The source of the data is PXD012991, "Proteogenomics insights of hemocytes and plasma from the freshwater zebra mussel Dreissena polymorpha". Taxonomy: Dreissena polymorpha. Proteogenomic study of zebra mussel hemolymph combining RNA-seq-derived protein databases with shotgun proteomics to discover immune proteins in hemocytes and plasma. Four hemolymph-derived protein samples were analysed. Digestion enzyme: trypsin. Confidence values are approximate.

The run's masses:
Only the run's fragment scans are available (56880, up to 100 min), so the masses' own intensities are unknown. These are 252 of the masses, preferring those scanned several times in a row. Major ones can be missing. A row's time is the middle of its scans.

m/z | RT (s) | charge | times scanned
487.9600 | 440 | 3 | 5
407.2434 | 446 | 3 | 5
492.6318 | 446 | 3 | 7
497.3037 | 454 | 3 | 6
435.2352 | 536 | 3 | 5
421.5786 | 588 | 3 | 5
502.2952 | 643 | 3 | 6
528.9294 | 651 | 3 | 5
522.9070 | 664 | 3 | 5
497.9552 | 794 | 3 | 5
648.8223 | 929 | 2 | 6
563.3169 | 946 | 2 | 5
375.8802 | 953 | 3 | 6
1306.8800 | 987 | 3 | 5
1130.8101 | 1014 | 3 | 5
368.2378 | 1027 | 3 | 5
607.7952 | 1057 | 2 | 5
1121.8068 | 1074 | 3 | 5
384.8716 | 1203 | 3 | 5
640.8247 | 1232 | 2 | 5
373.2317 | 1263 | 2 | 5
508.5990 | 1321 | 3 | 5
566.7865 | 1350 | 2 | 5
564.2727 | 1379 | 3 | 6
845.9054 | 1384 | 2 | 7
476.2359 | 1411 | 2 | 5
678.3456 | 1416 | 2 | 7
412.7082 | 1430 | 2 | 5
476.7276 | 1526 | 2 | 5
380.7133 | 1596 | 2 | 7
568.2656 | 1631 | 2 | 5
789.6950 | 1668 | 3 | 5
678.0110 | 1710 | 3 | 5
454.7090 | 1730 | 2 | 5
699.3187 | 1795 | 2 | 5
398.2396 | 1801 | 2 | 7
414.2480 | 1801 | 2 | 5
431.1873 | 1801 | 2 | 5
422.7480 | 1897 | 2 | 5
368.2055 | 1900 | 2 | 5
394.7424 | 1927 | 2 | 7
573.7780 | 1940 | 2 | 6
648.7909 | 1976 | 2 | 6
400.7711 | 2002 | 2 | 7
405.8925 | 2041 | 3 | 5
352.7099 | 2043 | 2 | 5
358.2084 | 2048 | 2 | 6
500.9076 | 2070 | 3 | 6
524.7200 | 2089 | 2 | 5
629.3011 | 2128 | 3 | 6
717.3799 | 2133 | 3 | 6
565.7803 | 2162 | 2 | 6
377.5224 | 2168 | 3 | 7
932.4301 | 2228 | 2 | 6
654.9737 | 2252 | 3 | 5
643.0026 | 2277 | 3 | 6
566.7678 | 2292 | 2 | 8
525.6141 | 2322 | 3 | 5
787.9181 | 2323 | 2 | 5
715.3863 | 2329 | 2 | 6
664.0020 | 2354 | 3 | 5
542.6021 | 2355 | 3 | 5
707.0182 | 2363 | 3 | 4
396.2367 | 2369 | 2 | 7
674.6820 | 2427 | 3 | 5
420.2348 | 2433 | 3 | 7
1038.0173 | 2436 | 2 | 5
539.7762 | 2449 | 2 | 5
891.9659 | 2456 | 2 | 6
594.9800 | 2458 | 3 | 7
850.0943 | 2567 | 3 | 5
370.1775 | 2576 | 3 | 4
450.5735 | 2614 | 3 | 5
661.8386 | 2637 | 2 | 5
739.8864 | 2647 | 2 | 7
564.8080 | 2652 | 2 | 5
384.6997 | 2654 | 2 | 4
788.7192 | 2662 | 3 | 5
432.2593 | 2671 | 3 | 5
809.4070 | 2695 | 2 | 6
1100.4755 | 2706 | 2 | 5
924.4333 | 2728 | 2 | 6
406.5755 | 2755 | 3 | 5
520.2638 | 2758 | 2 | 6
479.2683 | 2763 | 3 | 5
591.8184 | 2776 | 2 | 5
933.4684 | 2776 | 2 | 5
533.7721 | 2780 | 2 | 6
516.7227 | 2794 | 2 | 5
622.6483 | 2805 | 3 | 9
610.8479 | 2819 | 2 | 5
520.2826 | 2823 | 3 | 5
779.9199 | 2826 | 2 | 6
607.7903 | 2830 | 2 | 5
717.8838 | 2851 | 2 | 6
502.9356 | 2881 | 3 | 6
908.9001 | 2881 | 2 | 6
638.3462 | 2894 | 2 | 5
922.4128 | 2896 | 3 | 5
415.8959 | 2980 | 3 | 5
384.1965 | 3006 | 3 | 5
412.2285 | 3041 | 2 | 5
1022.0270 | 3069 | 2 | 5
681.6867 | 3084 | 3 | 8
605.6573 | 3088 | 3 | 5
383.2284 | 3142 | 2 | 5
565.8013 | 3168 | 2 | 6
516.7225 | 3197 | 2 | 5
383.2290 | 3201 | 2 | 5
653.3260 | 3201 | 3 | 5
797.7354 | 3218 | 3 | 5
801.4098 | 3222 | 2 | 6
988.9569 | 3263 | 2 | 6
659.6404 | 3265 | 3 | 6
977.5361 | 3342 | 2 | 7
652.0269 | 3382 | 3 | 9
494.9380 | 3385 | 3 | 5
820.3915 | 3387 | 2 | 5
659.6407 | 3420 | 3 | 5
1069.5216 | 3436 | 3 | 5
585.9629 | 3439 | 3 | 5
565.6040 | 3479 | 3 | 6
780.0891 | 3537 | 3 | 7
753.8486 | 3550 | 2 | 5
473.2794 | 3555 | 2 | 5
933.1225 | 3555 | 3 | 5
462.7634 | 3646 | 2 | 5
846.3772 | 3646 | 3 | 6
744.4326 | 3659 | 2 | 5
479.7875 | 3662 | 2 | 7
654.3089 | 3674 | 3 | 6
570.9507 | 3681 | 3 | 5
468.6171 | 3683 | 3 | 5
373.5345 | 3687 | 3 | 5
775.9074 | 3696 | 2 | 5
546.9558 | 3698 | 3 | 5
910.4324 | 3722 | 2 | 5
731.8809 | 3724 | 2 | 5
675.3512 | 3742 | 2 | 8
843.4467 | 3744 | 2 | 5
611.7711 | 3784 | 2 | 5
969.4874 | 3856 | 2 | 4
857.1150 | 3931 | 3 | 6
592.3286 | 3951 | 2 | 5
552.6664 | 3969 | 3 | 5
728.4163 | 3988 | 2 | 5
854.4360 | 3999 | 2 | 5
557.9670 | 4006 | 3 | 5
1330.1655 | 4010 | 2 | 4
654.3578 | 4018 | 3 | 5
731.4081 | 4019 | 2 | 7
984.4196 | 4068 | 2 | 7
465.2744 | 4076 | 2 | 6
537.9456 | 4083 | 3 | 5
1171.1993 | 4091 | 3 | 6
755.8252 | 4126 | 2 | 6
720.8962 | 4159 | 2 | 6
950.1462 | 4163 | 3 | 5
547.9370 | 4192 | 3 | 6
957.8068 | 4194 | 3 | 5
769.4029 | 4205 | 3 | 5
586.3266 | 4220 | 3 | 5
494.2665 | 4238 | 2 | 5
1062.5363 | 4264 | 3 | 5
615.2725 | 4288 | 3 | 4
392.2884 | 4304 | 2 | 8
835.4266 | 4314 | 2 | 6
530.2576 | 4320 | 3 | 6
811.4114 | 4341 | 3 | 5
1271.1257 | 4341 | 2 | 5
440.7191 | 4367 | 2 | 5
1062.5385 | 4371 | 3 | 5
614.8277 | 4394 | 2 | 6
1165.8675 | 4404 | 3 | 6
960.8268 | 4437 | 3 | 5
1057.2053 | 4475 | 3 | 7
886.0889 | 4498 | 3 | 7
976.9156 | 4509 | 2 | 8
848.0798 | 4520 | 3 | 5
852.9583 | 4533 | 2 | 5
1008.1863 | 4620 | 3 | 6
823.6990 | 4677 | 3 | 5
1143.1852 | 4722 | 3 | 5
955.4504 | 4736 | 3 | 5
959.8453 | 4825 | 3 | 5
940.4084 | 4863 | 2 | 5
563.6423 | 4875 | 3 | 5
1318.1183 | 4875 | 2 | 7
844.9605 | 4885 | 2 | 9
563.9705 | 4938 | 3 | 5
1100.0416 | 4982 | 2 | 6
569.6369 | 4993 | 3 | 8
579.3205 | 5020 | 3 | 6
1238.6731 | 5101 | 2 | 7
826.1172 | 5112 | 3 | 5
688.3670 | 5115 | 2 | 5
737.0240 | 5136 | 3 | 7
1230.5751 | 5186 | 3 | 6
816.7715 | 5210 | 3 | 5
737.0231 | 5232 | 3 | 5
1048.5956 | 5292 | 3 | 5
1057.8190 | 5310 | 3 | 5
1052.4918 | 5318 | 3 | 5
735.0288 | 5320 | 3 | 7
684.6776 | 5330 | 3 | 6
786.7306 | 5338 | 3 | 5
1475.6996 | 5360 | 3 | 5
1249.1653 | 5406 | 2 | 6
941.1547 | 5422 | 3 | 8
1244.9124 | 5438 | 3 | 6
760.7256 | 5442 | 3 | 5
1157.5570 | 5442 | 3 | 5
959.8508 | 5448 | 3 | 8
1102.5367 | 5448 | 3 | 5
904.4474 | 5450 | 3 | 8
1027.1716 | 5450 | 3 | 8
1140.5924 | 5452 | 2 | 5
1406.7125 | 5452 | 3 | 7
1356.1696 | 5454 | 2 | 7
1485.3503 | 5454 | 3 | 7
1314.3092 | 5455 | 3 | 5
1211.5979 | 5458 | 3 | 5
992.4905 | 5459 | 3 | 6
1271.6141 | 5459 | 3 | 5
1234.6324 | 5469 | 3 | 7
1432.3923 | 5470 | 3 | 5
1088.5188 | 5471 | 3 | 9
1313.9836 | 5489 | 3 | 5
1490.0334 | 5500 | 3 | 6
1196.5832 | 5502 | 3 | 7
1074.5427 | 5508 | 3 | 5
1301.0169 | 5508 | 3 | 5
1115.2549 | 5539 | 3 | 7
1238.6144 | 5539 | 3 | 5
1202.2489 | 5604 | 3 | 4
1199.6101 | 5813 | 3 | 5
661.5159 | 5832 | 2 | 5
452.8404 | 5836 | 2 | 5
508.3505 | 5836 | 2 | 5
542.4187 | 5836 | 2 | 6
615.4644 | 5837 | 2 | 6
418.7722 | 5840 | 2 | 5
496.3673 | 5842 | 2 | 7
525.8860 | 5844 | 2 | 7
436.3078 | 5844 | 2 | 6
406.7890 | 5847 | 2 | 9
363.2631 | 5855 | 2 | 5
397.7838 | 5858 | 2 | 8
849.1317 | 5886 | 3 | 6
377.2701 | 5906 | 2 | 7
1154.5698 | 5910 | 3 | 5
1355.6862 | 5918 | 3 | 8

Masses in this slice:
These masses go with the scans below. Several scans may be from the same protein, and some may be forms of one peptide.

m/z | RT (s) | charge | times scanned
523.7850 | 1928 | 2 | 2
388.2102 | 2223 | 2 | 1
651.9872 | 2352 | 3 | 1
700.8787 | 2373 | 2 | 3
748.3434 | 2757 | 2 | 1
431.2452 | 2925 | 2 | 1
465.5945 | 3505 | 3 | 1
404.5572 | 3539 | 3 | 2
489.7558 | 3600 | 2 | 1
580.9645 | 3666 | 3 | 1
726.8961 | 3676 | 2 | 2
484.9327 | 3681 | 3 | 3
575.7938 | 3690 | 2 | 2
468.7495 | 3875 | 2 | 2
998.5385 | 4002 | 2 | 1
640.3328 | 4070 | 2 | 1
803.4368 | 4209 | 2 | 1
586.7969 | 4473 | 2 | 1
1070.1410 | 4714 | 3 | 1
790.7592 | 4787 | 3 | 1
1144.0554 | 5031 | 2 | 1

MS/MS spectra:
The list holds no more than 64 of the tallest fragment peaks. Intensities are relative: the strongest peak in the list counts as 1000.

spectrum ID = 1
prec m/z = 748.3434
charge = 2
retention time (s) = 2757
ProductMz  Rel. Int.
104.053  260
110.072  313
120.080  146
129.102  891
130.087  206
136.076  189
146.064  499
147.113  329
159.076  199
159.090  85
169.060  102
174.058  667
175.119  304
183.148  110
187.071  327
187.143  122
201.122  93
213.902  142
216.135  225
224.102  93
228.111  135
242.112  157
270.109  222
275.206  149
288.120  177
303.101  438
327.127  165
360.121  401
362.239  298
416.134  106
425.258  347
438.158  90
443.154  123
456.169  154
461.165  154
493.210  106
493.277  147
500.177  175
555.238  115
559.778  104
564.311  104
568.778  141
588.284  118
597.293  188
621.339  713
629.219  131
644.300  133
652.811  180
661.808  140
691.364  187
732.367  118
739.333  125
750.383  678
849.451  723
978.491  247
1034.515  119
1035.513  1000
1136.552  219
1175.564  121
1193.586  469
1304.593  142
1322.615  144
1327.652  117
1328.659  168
Interpretation: (ac)-MEGTGEVEGAMSKK (confidence 0.99)
From: Aspartate--tRNA ligase, cytoplasmic (DPMN_074193, A0A9D3YEV3)
Marked peaks: imm(M) 104.05; y1-18 129.10; y1-17 130.09; a1 146.06; y1 147.11; int(GT) 159.08; int(EG-18) 169.06; b1 174.06; int(EG) 187.07; int(SK) 216.14; int(EGT-18) 270.11; y2 275.21; int(EGT) 288.12; b2 303.10; b3 360.12; y3 362.24; b4-18 443.15; b4 461.17; y4 493.28; b5-18 500.18; y11-18^2 559.78; y5 564.31; y11^2 568.78; y12-18^2 588.28; y12^2 597.29; y6 621.34; b6-18 629.22; y13-18^2 652.81; y13^2 661.81; y7-18 732.37; parent-18^2 739.33; y7 750.38; y8 849.45; y9 978.49; y10 1035.51; y11 1136.55; y12-18 1175.56; y12 1193.59; y13-18 1304.59; y13 1322.62

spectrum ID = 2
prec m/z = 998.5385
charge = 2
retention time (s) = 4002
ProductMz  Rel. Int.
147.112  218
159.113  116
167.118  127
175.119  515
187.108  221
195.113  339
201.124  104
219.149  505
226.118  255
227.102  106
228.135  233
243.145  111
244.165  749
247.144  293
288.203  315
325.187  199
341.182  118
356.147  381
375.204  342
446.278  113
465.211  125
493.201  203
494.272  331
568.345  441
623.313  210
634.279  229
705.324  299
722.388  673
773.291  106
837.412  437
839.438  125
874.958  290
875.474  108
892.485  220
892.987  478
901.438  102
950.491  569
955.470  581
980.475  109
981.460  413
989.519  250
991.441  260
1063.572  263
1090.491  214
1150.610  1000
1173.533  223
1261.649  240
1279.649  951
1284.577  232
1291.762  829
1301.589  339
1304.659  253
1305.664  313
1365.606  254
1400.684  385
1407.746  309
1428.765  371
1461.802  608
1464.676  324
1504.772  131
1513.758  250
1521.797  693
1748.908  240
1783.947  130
Interpretation: FVAGVNKESIIDVEGYVR isolated at M+1 (confidence 0.99)
From: Aspartate--tRNA ligase, cytoplasmic (DPMN_074193, A0A9D3YEV3)
Marked peaks: y1 175.12; int(SI) 201.12; a2 219.15; int(VAG) 228.14; int(NK) 243.15; b2 247.14; b4 375.20; y4 494.27; y5 623.31; y6 722.39; y7 837.41; y15^2 839.44; y16^2 874.96; y8 950.49; parent-17^2 989.52; y9 1063.57; y10 1150.61; y11-18 1261.65; y11 1279.65; y12 1407.75; y13-17 1504.77; y13 1521.80; y16 1748.91

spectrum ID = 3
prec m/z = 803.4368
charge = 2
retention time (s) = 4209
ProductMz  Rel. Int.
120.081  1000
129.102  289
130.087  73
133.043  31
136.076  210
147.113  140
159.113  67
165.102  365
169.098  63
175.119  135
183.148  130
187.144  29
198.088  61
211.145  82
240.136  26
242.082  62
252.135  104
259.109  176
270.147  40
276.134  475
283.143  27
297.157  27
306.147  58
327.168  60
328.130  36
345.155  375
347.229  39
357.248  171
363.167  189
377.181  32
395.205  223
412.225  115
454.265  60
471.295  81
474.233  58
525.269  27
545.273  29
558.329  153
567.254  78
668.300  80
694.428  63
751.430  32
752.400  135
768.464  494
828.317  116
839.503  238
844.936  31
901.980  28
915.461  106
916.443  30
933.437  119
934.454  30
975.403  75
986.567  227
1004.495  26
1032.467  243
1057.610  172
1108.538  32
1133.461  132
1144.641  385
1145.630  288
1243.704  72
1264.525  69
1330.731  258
Interpretation: FQSVSAFAPISNPIK (confidence 0.99)
From: S-formylglutathione hydrolase (DPMN_143380, A0A9D4JJM2)
Marked peaks: imm(F) 120.08; y1-18 129.10; y1-17 130.09; y1 147.11; int(AP) 169.10; int(PI-28) 183.15; int(PI) 211.15; b2-17 259.11; b2 276.13; int(SAF) 306.15; b3-18 345.16; y3 357.25; b3 363.17; int(SAFA) 377.18; y4-17 454.27; y4 471.30; y5 558.33; y7-17 751.43; y7 768.46; y8 839.50; y9 986.57; y10 1057.61; y11 1144.64; y12 1243.70; y13 1330.73

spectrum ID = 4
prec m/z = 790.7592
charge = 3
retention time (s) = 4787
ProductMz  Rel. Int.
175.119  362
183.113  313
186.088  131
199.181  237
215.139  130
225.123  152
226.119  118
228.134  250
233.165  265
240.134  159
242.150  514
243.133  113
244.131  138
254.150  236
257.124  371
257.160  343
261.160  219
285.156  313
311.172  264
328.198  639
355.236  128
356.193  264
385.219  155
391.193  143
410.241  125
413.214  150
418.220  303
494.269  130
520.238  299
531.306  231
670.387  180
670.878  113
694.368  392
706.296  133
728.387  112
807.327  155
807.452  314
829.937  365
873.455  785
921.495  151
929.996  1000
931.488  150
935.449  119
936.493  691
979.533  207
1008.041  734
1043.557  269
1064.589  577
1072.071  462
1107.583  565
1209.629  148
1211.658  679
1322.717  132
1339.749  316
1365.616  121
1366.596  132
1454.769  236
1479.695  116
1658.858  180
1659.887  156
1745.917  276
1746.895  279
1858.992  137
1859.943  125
Interpretation: GVAGAGVLSGFDKFKELYLGWR (confidence 0.99)
From: ADP/ATP translocase (DPMN_023716, A0A9D4RBM8)
Marked peaks: y1 175.12; int(GAG) 186.09; int(EL-28) 215.14; int(EL-18) 225.12; b3 228.13; int(EL) 243.13; int(DK) 244.13; int(AGAG) 257.12; a4 257.16; b4 285.16; a5 328.20; b5 356.19; a6 385.22; b6 413.21; y3 418.22; b7-18 494.27; y4 531.31; y5 694.37; y6 807.45; y13^2 829.94; y14^2 873.46; y15^2 930.00; y7 936.49; y16^2 979.53; y17^2 1008.04; y18^2 1043.56; y8 1064.59; y19^2 1072.07; y20^2 1107.58; y9 1211.66; y10-17 1322.72; y10 1339.75; y11 1454.77; y13 1658.86; b17-17 1659.89; y14 1745.92; y15 1858.99

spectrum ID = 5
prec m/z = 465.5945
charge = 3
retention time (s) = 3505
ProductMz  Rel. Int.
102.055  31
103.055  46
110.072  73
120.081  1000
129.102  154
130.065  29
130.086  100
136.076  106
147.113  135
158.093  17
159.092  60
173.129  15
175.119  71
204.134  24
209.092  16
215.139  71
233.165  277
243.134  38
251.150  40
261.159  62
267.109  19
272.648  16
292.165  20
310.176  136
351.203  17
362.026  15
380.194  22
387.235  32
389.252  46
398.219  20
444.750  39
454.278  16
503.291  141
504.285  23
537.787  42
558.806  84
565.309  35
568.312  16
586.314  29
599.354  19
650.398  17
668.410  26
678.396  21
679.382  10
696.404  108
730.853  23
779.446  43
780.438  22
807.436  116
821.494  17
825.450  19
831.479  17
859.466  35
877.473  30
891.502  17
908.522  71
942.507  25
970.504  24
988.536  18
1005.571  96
Interpretation: FLEPSLRLEYK (confidence 0.99)
From: Aspartate--tRNA ligase, cytoplasmic (DPMN_074193, A0A9D3YEV3)
Marked peaks: imm(E) 102.06; imm(F) 120.08; y1-18 129.10; y1-17 130.09; imm(Y) 136.08; y1 147.11; int(LE-28) 215.14; a2 233.17; int(LE) 243.13; b2 261.16; y2-18 292.17; y2 310.18; int(PSLR) 454.28; y8^2 503.29; y9-18^2 558.81; int(PSLRLE) 696.40; y6 821.49; y7 908.52; y8 1005.57

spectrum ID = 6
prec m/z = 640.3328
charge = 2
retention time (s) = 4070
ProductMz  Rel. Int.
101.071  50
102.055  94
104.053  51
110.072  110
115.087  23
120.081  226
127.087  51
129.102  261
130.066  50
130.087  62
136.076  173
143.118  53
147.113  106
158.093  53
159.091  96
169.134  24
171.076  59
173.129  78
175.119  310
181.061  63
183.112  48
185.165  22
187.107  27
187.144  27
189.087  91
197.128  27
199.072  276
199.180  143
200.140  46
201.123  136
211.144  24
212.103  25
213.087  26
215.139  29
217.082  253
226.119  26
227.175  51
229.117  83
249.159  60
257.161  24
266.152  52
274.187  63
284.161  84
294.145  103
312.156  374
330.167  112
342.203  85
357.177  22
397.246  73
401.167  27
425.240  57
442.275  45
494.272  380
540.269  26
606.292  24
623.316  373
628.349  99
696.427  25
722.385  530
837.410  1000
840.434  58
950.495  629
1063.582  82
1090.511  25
Interpretation: ESIIDVEGYVR (confidence 0.99)
From: Aspartate--tRNA ligase, cytoplasmic (DPMN_074193, A0A9D3YEV3)
Marked peaks: a1 102.06; imm(Y) 136.08; y1-17 158.09; int(SI-28) 173.13; y1 175.12; int(SI-18) 183.11; a2 189.09; b2-18 199.07; int(II-28) 199.18; int(SI) 201.12; b2 217.08; int(II) 227.18; int(ID) 229.12; y2-17 257.16; y2 274.19; b3 330.17; int(IID) 342.20; int(DVEG) 401.17; b4-18 425.24; y4 494.27; b5-18 540.27; y5-17 606.29; y5 623.32; y6 722.39; y7 837.41; y8 950.50; y9 1063.58

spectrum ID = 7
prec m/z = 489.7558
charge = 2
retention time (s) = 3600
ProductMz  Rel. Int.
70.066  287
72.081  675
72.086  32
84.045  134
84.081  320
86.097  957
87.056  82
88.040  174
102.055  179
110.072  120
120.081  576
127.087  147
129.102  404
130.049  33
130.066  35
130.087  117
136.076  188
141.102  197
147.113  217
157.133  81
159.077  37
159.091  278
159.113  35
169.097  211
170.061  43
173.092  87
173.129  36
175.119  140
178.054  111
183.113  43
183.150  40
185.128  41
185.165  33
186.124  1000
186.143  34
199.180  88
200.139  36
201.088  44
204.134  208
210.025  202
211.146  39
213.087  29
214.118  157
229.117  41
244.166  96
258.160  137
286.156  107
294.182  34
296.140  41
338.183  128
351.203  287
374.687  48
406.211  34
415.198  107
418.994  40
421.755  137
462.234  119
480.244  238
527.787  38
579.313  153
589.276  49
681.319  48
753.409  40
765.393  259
Interpretation: NVWVEFGK (confidence 0.99)
From: Aminotransferase class I/classII large domain-containing protein (DPMN_152896, A0A9D4FMR8)
Marked peaks: imm(V) 72.08; imm(E-18) 84.05; imm(K-17) 84.08; a1 87.06; imm(E) 102.06; imm(F) 120.08; y1-18 129.10; y1-17 130.09; y1 147.11; imm(W) 159.09; a2 186.12; y2 204.13; b2 214.12; int(VE) 229.12; int(VW-28) 258.16; int(VW) 286.16; y3 351.20; y6-17^2 374.69; int(WVE) 415.20; y4-18 462.23; y4 480.24; y5 579.31; y6 765.39

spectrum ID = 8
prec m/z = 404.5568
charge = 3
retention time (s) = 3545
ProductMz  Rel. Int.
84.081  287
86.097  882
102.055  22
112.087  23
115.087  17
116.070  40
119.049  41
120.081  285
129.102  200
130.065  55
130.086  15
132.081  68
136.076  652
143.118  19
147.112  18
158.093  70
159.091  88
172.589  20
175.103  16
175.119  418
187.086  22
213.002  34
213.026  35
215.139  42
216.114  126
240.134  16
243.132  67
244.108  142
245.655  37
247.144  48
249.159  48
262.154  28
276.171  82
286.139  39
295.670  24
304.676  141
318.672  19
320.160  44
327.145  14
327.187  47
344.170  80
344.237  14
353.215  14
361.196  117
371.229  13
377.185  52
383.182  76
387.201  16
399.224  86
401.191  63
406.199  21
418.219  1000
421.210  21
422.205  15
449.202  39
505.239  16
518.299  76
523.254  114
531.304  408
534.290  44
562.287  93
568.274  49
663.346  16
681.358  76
Against scan 4, this peptide measures about 1158.61 Da lighter. Shared peaks include that scan's y1, y3 and y4.
Interpretation: FKELYLGWR (confidence 0.99)
From: ADP/ATP translocase (DPMN_023716, A0A9D4RBM8)
Marked peaks: imm(K-17) 84.08; imm(L/I) 86.10; imm(E) 102.06; imm(R-17) 112.09; imm(F) 120.08; imm(Y) 136.08; y1-17 158.09; imm(W) 159.09; y2-17^2 172.59; y1 175.12; int(EL-28) 215.14; int(GW-28) 216.11; int(EL) 243.13; int(GW) 244.11; b2 276.17; y2-17 344.17; int(KEL-18) 353.22; y2 361.20; int(KEL) 371.23; b3-18 387.20; y3-17 401.19; int(ELY) 406.20; y3 418.22; b4 518.30; y4 531.30; int(KELY) 534.29; b5-18 663.35; b5 681.36

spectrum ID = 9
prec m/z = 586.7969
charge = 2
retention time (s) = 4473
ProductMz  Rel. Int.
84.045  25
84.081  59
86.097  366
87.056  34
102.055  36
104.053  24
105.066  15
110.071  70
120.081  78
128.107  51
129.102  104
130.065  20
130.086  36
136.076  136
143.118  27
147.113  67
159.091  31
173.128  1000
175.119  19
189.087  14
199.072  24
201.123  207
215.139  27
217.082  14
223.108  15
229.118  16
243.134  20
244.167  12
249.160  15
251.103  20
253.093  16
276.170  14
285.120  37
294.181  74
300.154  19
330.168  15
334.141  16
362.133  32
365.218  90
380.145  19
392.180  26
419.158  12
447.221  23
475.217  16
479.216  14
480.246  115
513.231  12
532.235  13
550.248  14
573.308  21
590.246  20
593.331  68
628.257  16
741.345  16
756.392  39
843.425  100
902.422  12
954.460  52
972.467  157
Interpretation: SIESYIDAFK (confidence 0.99)
From: Aspartate--tRNA ligase, cytoplasmic (DPMN_074193, A0A9D3YEV3)
Marked peaks: imm(E-18) 84.05; imm(K-17) 84.08; imm(L/I) 86.10; imm(E) 102.06; imm(F) 120.08; y1-18 129.10; y1-17 130.09; imm(Y) 136.08; y1 147.11; a2 173.13; int(ES-28) 189.09; int(ES-18) 199.07; b2 201.12; int(IE-28) 215.14; int(ES) 217.08; int(SY-28) 223.11; int(ID) 229.12; int(IE) 243.13; int(SY) 251.10; y2-18 276.17; y2 294.18; int(IDA) 300.15; b3 330.17; int(DAF) 334.14; int(ESY-18) 362.13; y3 365.22; int(ESY) 380.15; int(YID) 392.18; int(IDAF) 447.22; int(SYID) 479.22; y4 480.25; y5 593.33; y6 756.39; y7 843.43; y8-18 954.46; y8 972.47

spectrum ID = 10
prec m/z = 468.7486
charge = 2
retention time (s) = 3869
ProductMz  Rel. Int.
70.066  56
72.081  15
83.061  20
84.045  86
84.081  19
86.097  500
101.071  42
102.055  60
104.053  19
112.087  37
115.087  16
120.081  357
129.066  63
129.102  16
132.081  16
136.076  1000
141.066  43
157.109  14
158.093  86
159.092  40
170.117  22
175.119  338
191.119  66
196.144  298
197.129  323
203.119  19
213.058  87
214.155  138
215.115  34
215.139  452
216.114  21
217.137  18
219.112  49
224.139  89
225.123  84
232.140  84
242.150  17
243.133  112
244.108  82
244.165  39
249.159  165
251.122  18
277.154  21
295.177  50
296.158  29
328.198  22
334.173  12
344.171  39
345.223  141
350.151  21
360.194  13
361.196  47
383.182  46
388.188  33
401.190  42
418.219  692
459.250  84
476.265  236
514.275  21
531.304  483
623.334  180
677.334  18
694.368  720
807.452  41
Relative to scan 8, the neutral mass is about 275.17 Da lighter. Shared peaks include that scan's y1, y2, y3 and y4. Moved by the same mass: scan 8's b4 to 243.13 (b2 here).
Interpretation: ELYLGWR (confidence 0.99)
From: ADP/ATP translocase (DPMN_023716, A0A9D4RBM8)
Marked peaks: imm(E-18) 84.05; imm(L/I) 86.10; a1 102.06; imm(R-17) 112.09; imm(Y) 136.08; y1-18 157.11; y1-17 158.09; imm(W) 159.09; y1 175.12; a2 215.14; int(GW-28) 216.11; b2-18 225.12; b2 243.13; int(GW) 244.11; int(LY-28) 249.16; int(LY) 277.15; y2-17 344.17; y2 361.20; b3-18 388.19; y3-17 401.19; y3 418.22; y4-17 514.28; y4 531.30; y5-17 677.33; y5 694.37; y6 807.45

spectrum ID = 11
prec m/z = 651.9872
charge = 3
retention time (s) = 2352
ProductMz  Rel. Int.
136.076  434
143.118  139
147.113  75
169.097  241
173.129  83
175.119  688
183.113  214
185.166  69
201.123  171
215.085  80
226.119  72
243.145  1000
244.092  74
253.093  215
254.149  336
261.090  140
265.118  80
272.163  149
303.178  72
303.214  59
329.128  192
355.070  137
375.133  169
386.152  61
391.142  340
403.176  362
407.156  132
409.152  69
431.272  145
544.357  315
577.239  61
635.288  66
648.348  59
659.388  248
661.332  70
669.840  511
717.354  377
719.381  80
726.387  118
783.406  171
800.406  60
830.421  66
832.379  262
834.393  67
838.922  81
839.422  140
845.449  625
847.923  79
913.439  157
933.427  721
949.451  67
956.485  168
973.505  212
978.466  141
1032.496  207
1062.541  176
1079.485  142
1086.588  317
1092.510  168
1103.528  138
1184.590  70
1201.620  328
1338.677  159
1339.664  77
Interpretation: GAMENIHDLQGEDLQKR (confidence 0.99)
From: Phosphatidylinositol transfer protein N-terminal domain-containing protein (DPMN_100123, A0A9D4LGS8)
Marked peaks: y1 175.12; y2 303.21; int(MEN) 375.13; y3 431.27; y4 544.36; y5 659.39; y11-17^2 661.33; y11^2 669.84; y12^2 726.39; y13^2 783.41; y14-18^2 838.92; y14-17^2 839.42; y7 845.45; y14^2 847.92; y15^2 913.44; y8-17 956.49; y8 973.51; y9 1086.59; y10-17 1184.59; y10 1201.62; y11 1338.68

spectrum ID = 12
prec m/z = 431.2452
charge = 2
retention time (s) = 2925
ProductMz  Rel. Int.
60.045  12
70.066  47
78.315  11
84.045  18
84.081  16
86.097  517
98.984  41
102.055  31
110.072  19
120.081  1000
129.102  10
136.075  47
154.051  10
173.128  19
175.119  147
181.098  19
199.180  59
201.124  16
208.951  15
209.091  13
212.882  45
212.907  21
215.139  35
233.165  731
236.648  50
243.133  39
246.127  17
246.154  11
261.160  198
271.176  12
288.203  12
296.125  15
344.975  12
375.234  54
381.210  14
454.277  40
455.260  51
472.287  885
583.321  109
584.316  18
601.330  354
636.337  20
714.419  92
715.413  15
Against scan 5, this peptide measures about 533.29 Da lighter. Shared peaks include that scan's b2. Shifted by that mass, divided by the ion's charge: scan 5's y6 to 288.20 (y2 here), y7 to 375.23 (y3 here), y8 to 472.29 (y4 here), y8^2 to 236.65 (y4^2 here).
Interpretation: FLEPSLR (confidence 0.99)
From: Aspartate--tRNA ligase, cytoplasmic (DPMN_074193, A0A9D3YEV3)
Marked peaks: imm(S) 60.05; imm(P) 70.07; imm(E-18) 84.05; imm(L/I) 86.10; imm(E) 102.06; imm(F) 120.08; int(SL-28) 173.13; y1 175.12; int(SL) 201.12; int(LE-28) 215.14; a2 233.17; y4^2 236.65; int(LE) 243.13; b2 261.16; y2-17 271.18; y2 288.20; y3 375.23; y4-18 454.28; y4-17 455.26; y4 472.29; y5-18 583.32; y5 601.33; y6 714.42

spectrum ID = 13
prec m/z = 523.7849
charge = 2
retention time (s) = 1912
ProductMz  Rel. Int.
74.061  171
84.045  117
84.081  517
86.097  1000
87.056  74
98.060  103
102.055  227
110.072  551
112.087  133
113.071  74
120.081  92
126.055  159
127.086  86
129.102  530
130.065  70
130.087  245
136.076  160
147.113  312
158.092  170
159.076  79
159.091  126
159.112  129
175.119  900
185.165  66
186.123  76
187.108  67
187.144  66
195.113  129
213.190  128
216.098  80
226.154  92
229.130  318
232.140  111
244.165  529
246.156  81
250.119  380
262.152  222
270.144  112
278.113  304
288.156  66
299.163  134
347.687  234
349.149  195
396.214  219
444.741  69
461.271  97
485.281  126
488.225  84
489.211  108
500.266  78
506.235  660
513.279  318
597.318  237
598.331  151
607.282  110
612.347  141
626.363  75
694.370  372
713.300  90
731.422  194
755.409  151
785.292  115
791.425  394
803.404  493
Interpretation: SSLFPRDPK (confidence 0.99)
From: Aspartate--tRNA ligase, cytoplasmic (DPMN_074193, A0A9D3YEV3)
Marked peaks: imm(K-17) 84.08; imm(L/I) 86.10; imm(R-17) 112.09; imm(F) 120.08; y1-18 129.10; y1-17 130.09; y1 147.11; y2-18 226.15; y2 244.17; b3-18 270.14; b3 288.16; y5 612.35; b7 803.40
Looks chimeric with: RINELETIHTNVK [z=3] - y4 461.27; b4 513.28; y5 598.33; b5 626.36; b6 755.41

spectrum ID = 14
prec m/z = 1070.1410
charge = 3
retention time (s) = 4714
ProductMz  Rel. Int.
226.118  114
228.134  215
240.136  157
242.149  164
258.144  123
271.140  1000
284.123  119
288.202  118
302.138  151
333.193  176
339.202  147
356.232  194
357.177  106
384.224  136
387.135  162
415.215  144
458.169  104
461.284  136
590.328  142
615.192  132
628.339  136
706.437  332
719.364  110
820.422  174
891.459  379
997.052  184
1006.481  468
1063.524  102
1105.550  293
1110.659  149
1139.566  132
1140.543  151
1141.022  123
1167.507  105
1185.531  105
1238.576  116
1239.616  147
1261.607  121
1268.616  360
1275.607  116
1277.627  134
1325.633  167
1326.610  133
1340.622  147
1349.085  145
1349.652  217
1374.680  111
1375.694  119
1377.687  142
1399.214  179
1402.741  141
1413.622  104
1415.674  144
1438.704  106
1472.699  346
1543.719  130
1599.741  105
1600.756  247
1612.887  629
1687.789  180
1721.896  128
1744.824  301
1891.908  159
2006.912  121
Interpretation: GVNIEGEDDSWDFGSGAGFYVDATEEKWK (confidence 0.99)
From: S-formylglutathione hydrolase (DPMN_143380, A0A9D4JJM2)
Marked peaks: int(NI) 228.13; int(EK-18) 240.14; int(EK) 258.14; b3 271.14; y2 333.19; int(NIE) 357.18; b4 384.22; y3 461.28; y4 590.33; y5 719.36; y6 820.42; y7 891.46; y8 1006.48; y9 1105.55; y10 1268.62; y11 1415.67; y12 1472.70; y13 1543.72; y14 1600.76; y15 1687.79; y16 1744.82; y17 1891.91; y18 2006.91

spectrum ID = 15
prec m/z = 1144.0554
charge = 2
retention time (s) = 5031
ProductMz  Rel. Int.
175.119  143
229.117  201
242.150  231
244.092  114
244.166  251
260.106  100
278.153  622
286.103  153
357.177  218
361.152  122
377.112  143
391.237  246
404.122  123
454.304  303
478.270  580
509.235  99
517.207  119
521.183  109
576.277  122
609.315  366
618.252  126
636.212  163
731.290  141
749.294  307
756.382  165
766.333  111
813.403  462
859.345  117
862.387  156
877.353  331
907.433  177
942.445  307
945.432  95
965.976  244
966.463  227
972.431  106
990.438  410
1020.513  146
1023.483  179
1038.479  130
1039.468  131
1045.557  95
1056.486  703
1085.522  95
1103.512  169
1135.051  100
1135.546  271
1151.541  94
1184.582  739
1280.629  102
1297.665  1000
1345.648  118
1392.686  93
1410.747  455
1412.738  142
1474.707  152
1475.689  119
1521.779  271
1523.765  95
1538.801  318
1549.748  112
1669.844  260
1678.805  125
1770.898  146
Interpretation: GAIDC(cam)TMQILKNEGFMSLMK (confidence 0.99)
From: ADP/ATP translocase (DPMN_023716, A0A9D4RBM8)
Marked peaks: int(ID) 229.12; b3 242.15; int(NE) 244.09; int(MQ) 260.11; y2 278.15; b4 357.18; int(TMQ) 361.15; int(DC(cam)T) 377.11; y3 391.24; y4 478.27; b5 517.21; int(C(cam)TMQ) 521.18; y5 609.32; b6 618.25; b7-18 731.29; b7 749.29; y6 756.38; y7 813.40; b8-18 859.35; b8 877.35; y8 942.45; y16^2 965.98; b9-18 972.43; b9 990.44; y17^2 1023.48; y9-18 1038.48; y9-17 1039.47; y9 1056.49; b10-18 1085.52; b10 1103.51; parent-18^2 1135.05; parent-17^2 1135.55; y10 1184.58; y11-17 1280.63; y11 1297.67; b12 1345.65; y12 1410.75; b13 1474.71; y13-17 1521.78; y13 1538.80; y14 1669.84; b15 1678.81; y15 1770.90

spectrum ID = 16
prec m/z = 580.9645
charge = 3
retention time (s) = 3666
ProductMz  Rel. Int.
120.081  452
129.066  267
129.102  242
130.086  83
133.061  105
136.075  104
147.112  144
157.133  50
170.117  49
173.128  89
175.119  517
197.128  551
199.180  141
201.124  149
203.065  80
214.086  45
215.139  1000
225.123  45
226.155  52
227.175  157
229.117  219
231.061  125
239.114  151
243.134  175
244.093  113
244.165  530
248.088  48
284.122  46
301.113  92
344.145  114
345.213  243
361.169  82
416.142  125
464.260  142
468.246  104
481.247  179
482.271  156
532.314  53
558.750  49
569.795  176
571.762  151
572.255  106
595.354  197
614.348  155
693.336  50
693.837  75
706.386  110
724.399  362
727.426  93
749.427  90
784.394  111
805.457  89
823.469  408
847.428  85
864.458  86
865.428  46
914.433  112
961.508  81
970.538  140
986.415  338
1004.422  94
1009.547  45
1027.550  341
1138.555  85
Interpretation: EILDDQGFVEIHTPK (confidence 0.99)
From: Aspartate--tRNA ligase, cytoplasmic (DPMN_074193, A0A9D3YEV3)
Marked peaks: imm(F) 120.08; y1-18 129.10; y1-17 130.09; y1 147.11; int(IL-28) 199.18; int(LD-28) 201.12; int(DD-28) 203.07; a2 215.14; b2-18 225.12; y2-18 226.16; int(IL) 227.18; int(LD) 229.12; int(DD) 231.06; int(HT) 239.11; b2 243.13; int(DQ) 244.09; y2 244.17; int(DQG) 301.11; int(LDD) 344.15; y3 345.21; int(DDQG) 416.14; y4-18 464.26; y4 482.27; y10-17^2 569.80; y5 595.35; y12^2 693.34; y12^2 isotope 693.84; y6-18 706.39; y6 724.40; y7-18 805.46; y7 823.47; y8 970.54; y9-18 1009.55; y9 1027.55

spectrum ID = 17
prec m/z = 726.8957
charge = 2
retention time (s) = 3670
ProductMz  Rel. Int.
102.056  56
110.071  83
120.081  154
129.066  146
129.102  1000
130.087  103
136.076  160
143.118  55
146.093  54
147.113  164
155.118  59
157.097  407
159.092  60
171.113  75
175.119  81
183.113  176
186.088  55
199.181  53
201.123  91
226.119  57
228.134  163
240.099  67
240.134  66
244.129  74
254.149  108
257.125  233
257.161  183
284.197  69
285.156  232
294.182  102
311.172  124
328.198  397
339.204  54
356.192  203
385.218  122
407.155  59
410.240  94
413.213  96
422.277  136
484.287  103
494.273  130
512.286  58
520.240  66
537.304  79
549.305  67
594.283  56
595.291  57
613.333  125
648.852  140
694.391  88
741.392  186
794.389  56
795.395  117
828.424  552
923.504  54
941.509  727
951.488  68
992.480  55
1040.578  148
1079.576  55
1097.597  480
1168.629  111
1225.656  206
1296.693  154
Compared with scan 4, this peptide measures about 917.48 Da lighter. Recurring here: scan 4's b3, b4, b5 and b6. Moved by the same mass: that scan's y8 to 147.11 (y1 here), y9 to 294.18 (y2 here), y10 to 422.28 (y3 here), y13 to 741.39 (y6 here), y14 to 828.42 (y7 here).
Interpretation: GVAGAGVLSGFDKFK (confidence 0.99)
From: ADP/ATP translocase (DPMN_023716, A0A9D4RBM8)
Marked peaks: imm(F) 120.08; int(AG) 129.07; a2 129.10; y1-17 130.09; int(VA-28) 143.12; y1 147.11; b2 157.10; int(VA) 171.11; int(LS-18) 183.11; int(GAG) 186.09; int(LS) 201.12; b3 228.13; int(DK) 244.13; int(AGAG) 257.13; a4 257.16; b4 285.16; y2 294.18; a5 328.20; b5 356.19; a6 385.22; int(SGFD) 407.16; b6 413.21; y3 422.28; a7 484.29; b7-18 494.27; b7 512.29; y4 537.30; y10^2 549.31; y12^2 613.33; y13^2 648.85; b9-18 694.39; y6 741.39; y7 828.42; y8-18 923.50; y8 941.51; y9 1040.58; y10 1097.60; y11 1168.63; y12 1225.66; y13 1296.69

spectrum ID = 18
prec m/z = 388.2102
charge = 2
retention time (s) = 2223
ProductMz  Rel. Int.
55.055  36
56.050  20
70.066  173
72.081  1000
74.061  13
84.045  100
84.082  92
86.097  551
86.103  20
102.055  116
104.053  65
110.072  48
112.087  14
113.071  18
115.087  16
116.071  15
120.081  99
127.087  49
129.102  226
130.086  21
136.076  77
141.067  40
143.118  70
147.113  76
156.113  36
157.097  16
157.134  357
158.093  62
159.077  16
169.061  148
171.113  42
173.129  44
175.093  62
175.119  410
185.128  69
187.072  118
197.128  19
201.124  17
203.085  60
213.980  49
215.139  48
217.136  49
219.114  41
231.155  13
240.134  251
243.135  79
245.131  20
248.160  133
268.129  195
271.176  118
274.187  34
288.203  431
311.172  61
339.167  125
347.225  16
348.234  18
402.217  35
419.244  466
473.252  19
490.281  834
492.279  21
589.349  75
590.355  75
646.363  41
Interpretation: EGVAMLR (confidence 0.98)
From: Aspartate--tRNA ligase, cytoplasmic (DPMN_074193, A0A9D3YEV3)
Marked peaks: imm(V) 72.08; imm(E-18) 84.05; imm(L/I) 86.10; a1 102.06; imm(M) 104.05; imm(R-17) 112.09; int(GV-28) 129.10; int(VA-28) 143.12; int(GV) 157.10; y1-17 158.09; a2 159.08; b2-18 169.06; int(VA) 171.11; y1 175.12; b2 187.07; int(AM) 203.09; int(ML-28) 217.14; int(ML) 245.13; b3-18 268.13; y2-17 271.18; y2 288.20; b4-18 339.17; y3-17 402.22; y3 419.24; y4-17 473.25; y4 490.28; y5 589.35

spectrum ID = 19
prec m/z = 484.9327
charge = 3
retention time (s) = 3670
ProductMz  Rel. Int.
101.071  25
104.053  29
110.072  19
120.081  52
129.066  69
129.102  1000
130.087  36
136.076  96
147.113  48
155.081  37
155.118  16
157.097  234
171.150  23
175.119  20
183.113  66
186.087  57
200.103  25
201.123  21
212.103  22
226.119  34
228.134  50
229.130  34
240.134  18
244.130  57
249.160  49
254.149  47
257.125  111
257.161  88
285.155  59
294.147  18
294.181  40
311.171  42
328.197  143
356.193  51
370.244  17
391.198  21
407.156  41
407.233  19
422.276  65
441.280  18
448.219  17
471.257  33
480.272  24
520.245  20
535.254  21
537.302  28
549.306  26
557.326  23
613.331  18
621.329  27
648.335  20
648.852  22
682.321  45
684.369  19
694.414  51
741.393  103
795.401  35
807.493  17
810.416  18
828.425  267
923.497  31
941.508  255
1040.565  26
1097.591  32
The same neutral mass as scan 17, in a different charge state and at about the same time. Recurring here: that scan's y4, y6, y7, y8, y10, y10^2, y12^2 and y13^2.
Interpretation: GVAGAGVLSGFDKFK (confidence 0.99)
From: ADP/ATP translocase (DPMN_023716, A0A9D4RBM8)
Marked peaks: int(AG-28) 101.07; imm(F) 120.08; int(AG) 129.07; a2 129.10; y1-17 130.09; y1 147.11; b2 157.10; int(LS-18) 183.11; int(GAG) 186.09; int(AGA) 200.10; int(LS) 201.12; b3 228.13; int(DK) 244.13; int(AGAG) 257.13; a4 257.16; b4 285.16; y2 294.18; a5 328.20; b5 356.19; int(FDK) 391.20; int(SGFD) 407.16; y3 422.28; int(GFDK) 448.22; y8^2 471.26; y4 537.30; y10^2 549.31; y12^2 613.33; y13^2 648.85; y5 684.37; y6 741.39; y7-18 810.42; y7 828.43; y8-18 923.50; y8 941.51; y10 1097.59

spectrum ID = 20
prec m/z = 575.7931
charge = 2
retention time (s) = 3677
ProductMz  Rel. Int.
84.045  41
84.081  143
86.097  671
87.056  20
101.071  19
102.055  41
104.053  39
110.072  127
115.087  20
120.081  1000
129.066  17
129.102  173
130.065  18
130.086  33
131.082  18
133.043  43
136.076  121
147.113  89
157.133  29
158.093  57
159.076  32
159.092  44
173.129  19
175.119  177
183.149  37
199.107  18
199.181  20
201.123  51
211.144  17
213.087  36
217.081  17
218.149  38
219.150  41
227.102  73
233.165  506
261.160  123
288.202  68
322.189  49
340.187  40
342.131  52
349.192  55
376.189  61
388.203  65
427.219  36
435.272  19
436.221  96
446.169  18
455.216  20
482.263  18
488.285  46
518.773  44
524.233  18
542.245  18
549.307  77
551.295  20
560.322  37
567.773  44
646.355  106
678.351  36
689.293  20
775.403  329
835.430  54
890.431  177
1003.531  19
Interpretation: FLDPELSMAK (confidence 0.99)
From: carbonyl reductase (NADPH) (DPMN_173832, A0A9D4IHA9)
Marked peaks: imm(E-18) 84.05; imm(K-17) 84.08; imm(L/I) 86.10; imm(E) 102.06; imm(M) 104.05; imm(F) 120.08; y1-18 129.10; y1-17 130.09; y1 147.11; int(PE-28) 199.11; y2-17 201.12; int(DP) 213.09; y2 218.15; int(PE) 227.10; a2 233.17; b2 261.16; int(PEL) 340.19; int(DPE) 342.13; y3 349.19; b3 376.19; y7^2 388.20; int(PELS) 427.22; y4 436.22; int(LDPE) 455.22; y5 549.31; y6 678.35; y7 775.40; y8 890.43

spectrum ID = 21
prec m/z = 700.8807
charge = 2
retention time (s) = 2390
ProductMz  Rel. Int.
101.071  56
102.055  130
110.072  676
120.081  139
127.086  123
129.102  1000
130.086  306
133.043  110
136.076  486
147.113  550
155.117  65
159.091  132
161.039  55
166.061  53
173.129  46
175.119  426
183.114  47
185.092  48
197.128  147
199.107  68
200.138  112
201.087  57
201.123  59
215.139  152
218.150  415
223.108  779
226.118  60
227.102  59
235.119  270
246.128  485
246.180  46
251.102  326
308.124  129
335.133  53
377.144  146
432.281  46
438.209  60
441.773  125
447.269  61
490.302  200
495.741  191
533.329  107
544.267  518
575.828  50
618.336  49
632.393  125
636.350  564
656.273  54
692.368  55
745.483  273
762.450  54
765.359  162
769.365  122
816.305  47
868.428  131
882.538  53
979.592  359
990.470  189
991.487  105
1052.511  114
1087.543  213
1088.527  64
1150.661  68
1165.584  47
Interpretation: SYGNPHLVTTLAK (confidence 0.99)
From: Aminotransferase class I/classII large domain-containing protein (DPMN_152896, A0A9D4FMR8)
Marked peaks: imm(H) 110.07; y1-18 129.10; y1-17 130.09; imm(Y) 136.08; y1 147.11; int(TL-18) 197.13; y2-18 200.14; y2-17 201.12; int(TL) 215.14; y2 218.15; a2 223.11; int(PH) 235.12; b2 251.10; b3 308.12; int(YGN) 335.13; y4 432.28; y8^2 441.77; int(PHLV) 447.27; y9^2 490.30; y5 533.33; y11^2 575.83; y6 632.39; b6 656.27; parent-17^2 692.37; y7 745.48; b7 769.37; b8 868.43; y8 882.54; y9 979.59; b10-18 1052.51; y11 1150.66

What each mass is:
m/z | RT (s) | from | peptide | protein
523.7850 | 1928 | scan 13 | SSLFPRDPK | Aspartate--tRNA ligase, cytoplasmic (A0A9D3YEV3)
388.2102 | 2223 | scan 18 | EGVAMLR | Aspartate--tRNA ligase, cytoplasmic (A0A9D3YEV3)
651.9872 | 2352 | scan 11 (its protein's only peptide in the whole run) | GAMENIHDLQGEDLQKR | Phosphatidylinositol transfer protein N-terminal domain-containing protein (A0A9D4LGS8) (rests on one peptide)
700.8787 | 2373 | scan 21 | SYGNPHLVTTLAK | Aminotransferase class I/classII large domain-containing protein (A0A9D4FMR8)
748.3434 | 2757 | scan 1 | (ac)-MEGTGEVEGAMSKK | Aspartate--tRNA ligase, cytoplasmic (A0A9D3YEV3)
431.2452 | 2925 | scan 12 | FLEPSLR | Aspartate--tRNA ligase, cytoplasmic (A0A9D3YEV3)
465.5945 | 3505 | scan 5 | FLEPSLRLEYK | Aspartate--tRNA ligase, cytoplasmic (A0A9D3YEV3)
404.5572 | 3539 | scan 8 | FKELYLGWR | ADP/ATP translocase (A0A9D4RBM8)
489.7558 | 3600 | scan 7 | NVWVEFGK | Aminotransferase class I/classII large domain-containing protein (A0A9D4FMR8)
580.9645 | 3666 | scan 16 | EILDDQGFVEIHTPK | Aspartate--tRNA ligase, cytoplasmic (A0A9D3YEV3)
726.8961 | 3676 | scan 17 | GVAGAGVLSGFDKFK | ADP/ATP translocase (A0A9D4RBM8)
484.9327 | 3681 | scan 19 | GVAGAGVLSGFDKFK | ADP/ATP translocase (A0A9D4RBM8)
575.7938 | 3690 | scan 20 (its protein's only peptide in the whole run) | FLDPELSMAK | carbonyl reductase (NADPH) (A0A9D4IHA9) (rests on one peptide)
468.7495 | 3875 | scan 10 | ELYLGWR | ADP/ATP translocase (A0A9D4RBM8)
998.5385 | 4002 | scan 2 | FVAGVNKESIIDVEGYVR isolated at M+1 | Aspartate--tRNA ligase, cytoplasmic (A0A9D3YEV3)
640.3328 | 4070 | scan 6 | ESIIDVEGYVR | Aspartate--tRNA ligase, cytoplasmic (A0A9D3YEV3)
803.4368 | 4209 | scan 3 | FQSVSAFAPISNPIK | S-formylglutathione hydrolase (A0A9D4JJM2)
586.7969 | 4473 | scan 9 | SIESYIDAFK | Aspartate--tRNA ligase, cytoplasmic (A0A9D3YEV3)
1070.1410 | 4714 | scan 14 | GVNIEGEDDSWDFGSGAGFYVDATEEKWK | S-formylglutathione hydrolase (A0A9D4JJM2)
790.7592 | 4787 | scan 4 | GVAGAGVLSGFDKFKELYLGWR | ADP/ATP translocase (A0A9D4RBM8)
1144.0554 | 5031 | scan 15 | GAIDC(cam)TMQILKNEGFMSLMK | ADP/ATP translocase (A0A9D4RBM8)

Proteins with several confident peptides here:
- Scans 1, 2, 5, 6, 9, 12, 13, 16 and 18: 9 peptides of Aspartate--tRNA ligase, cytoplasmic (DPMN_074193, A0A9D3YEV3). These scans cover residues 1-14, 131-148, 233-247, 364-381, 476-485 and 514-522 of its 526 residues.
- Scans 3 and 14: 2 peptides of S-formylglutathione hydrolase (DPMN_143380, A0A9D4JJM2). These scans cover residues 117-145 and 196-210 of its 312 residues.
- Scans 4, 8, 10, 15, 17 and 19: 5 peptides of ADP/ATP translocase (DPMN_023716, A0A9D4RBM8). These scans cover residues 256-275 and 284-305 of its 310 residues.
- Scans 7 and 21: 2 peptides of Aminotransferase class I/classII large domain-containing protein (DPMN_152896, A0A9D4FMR8). These scans cover residues 17-24 and 68-80 of its 426 residues.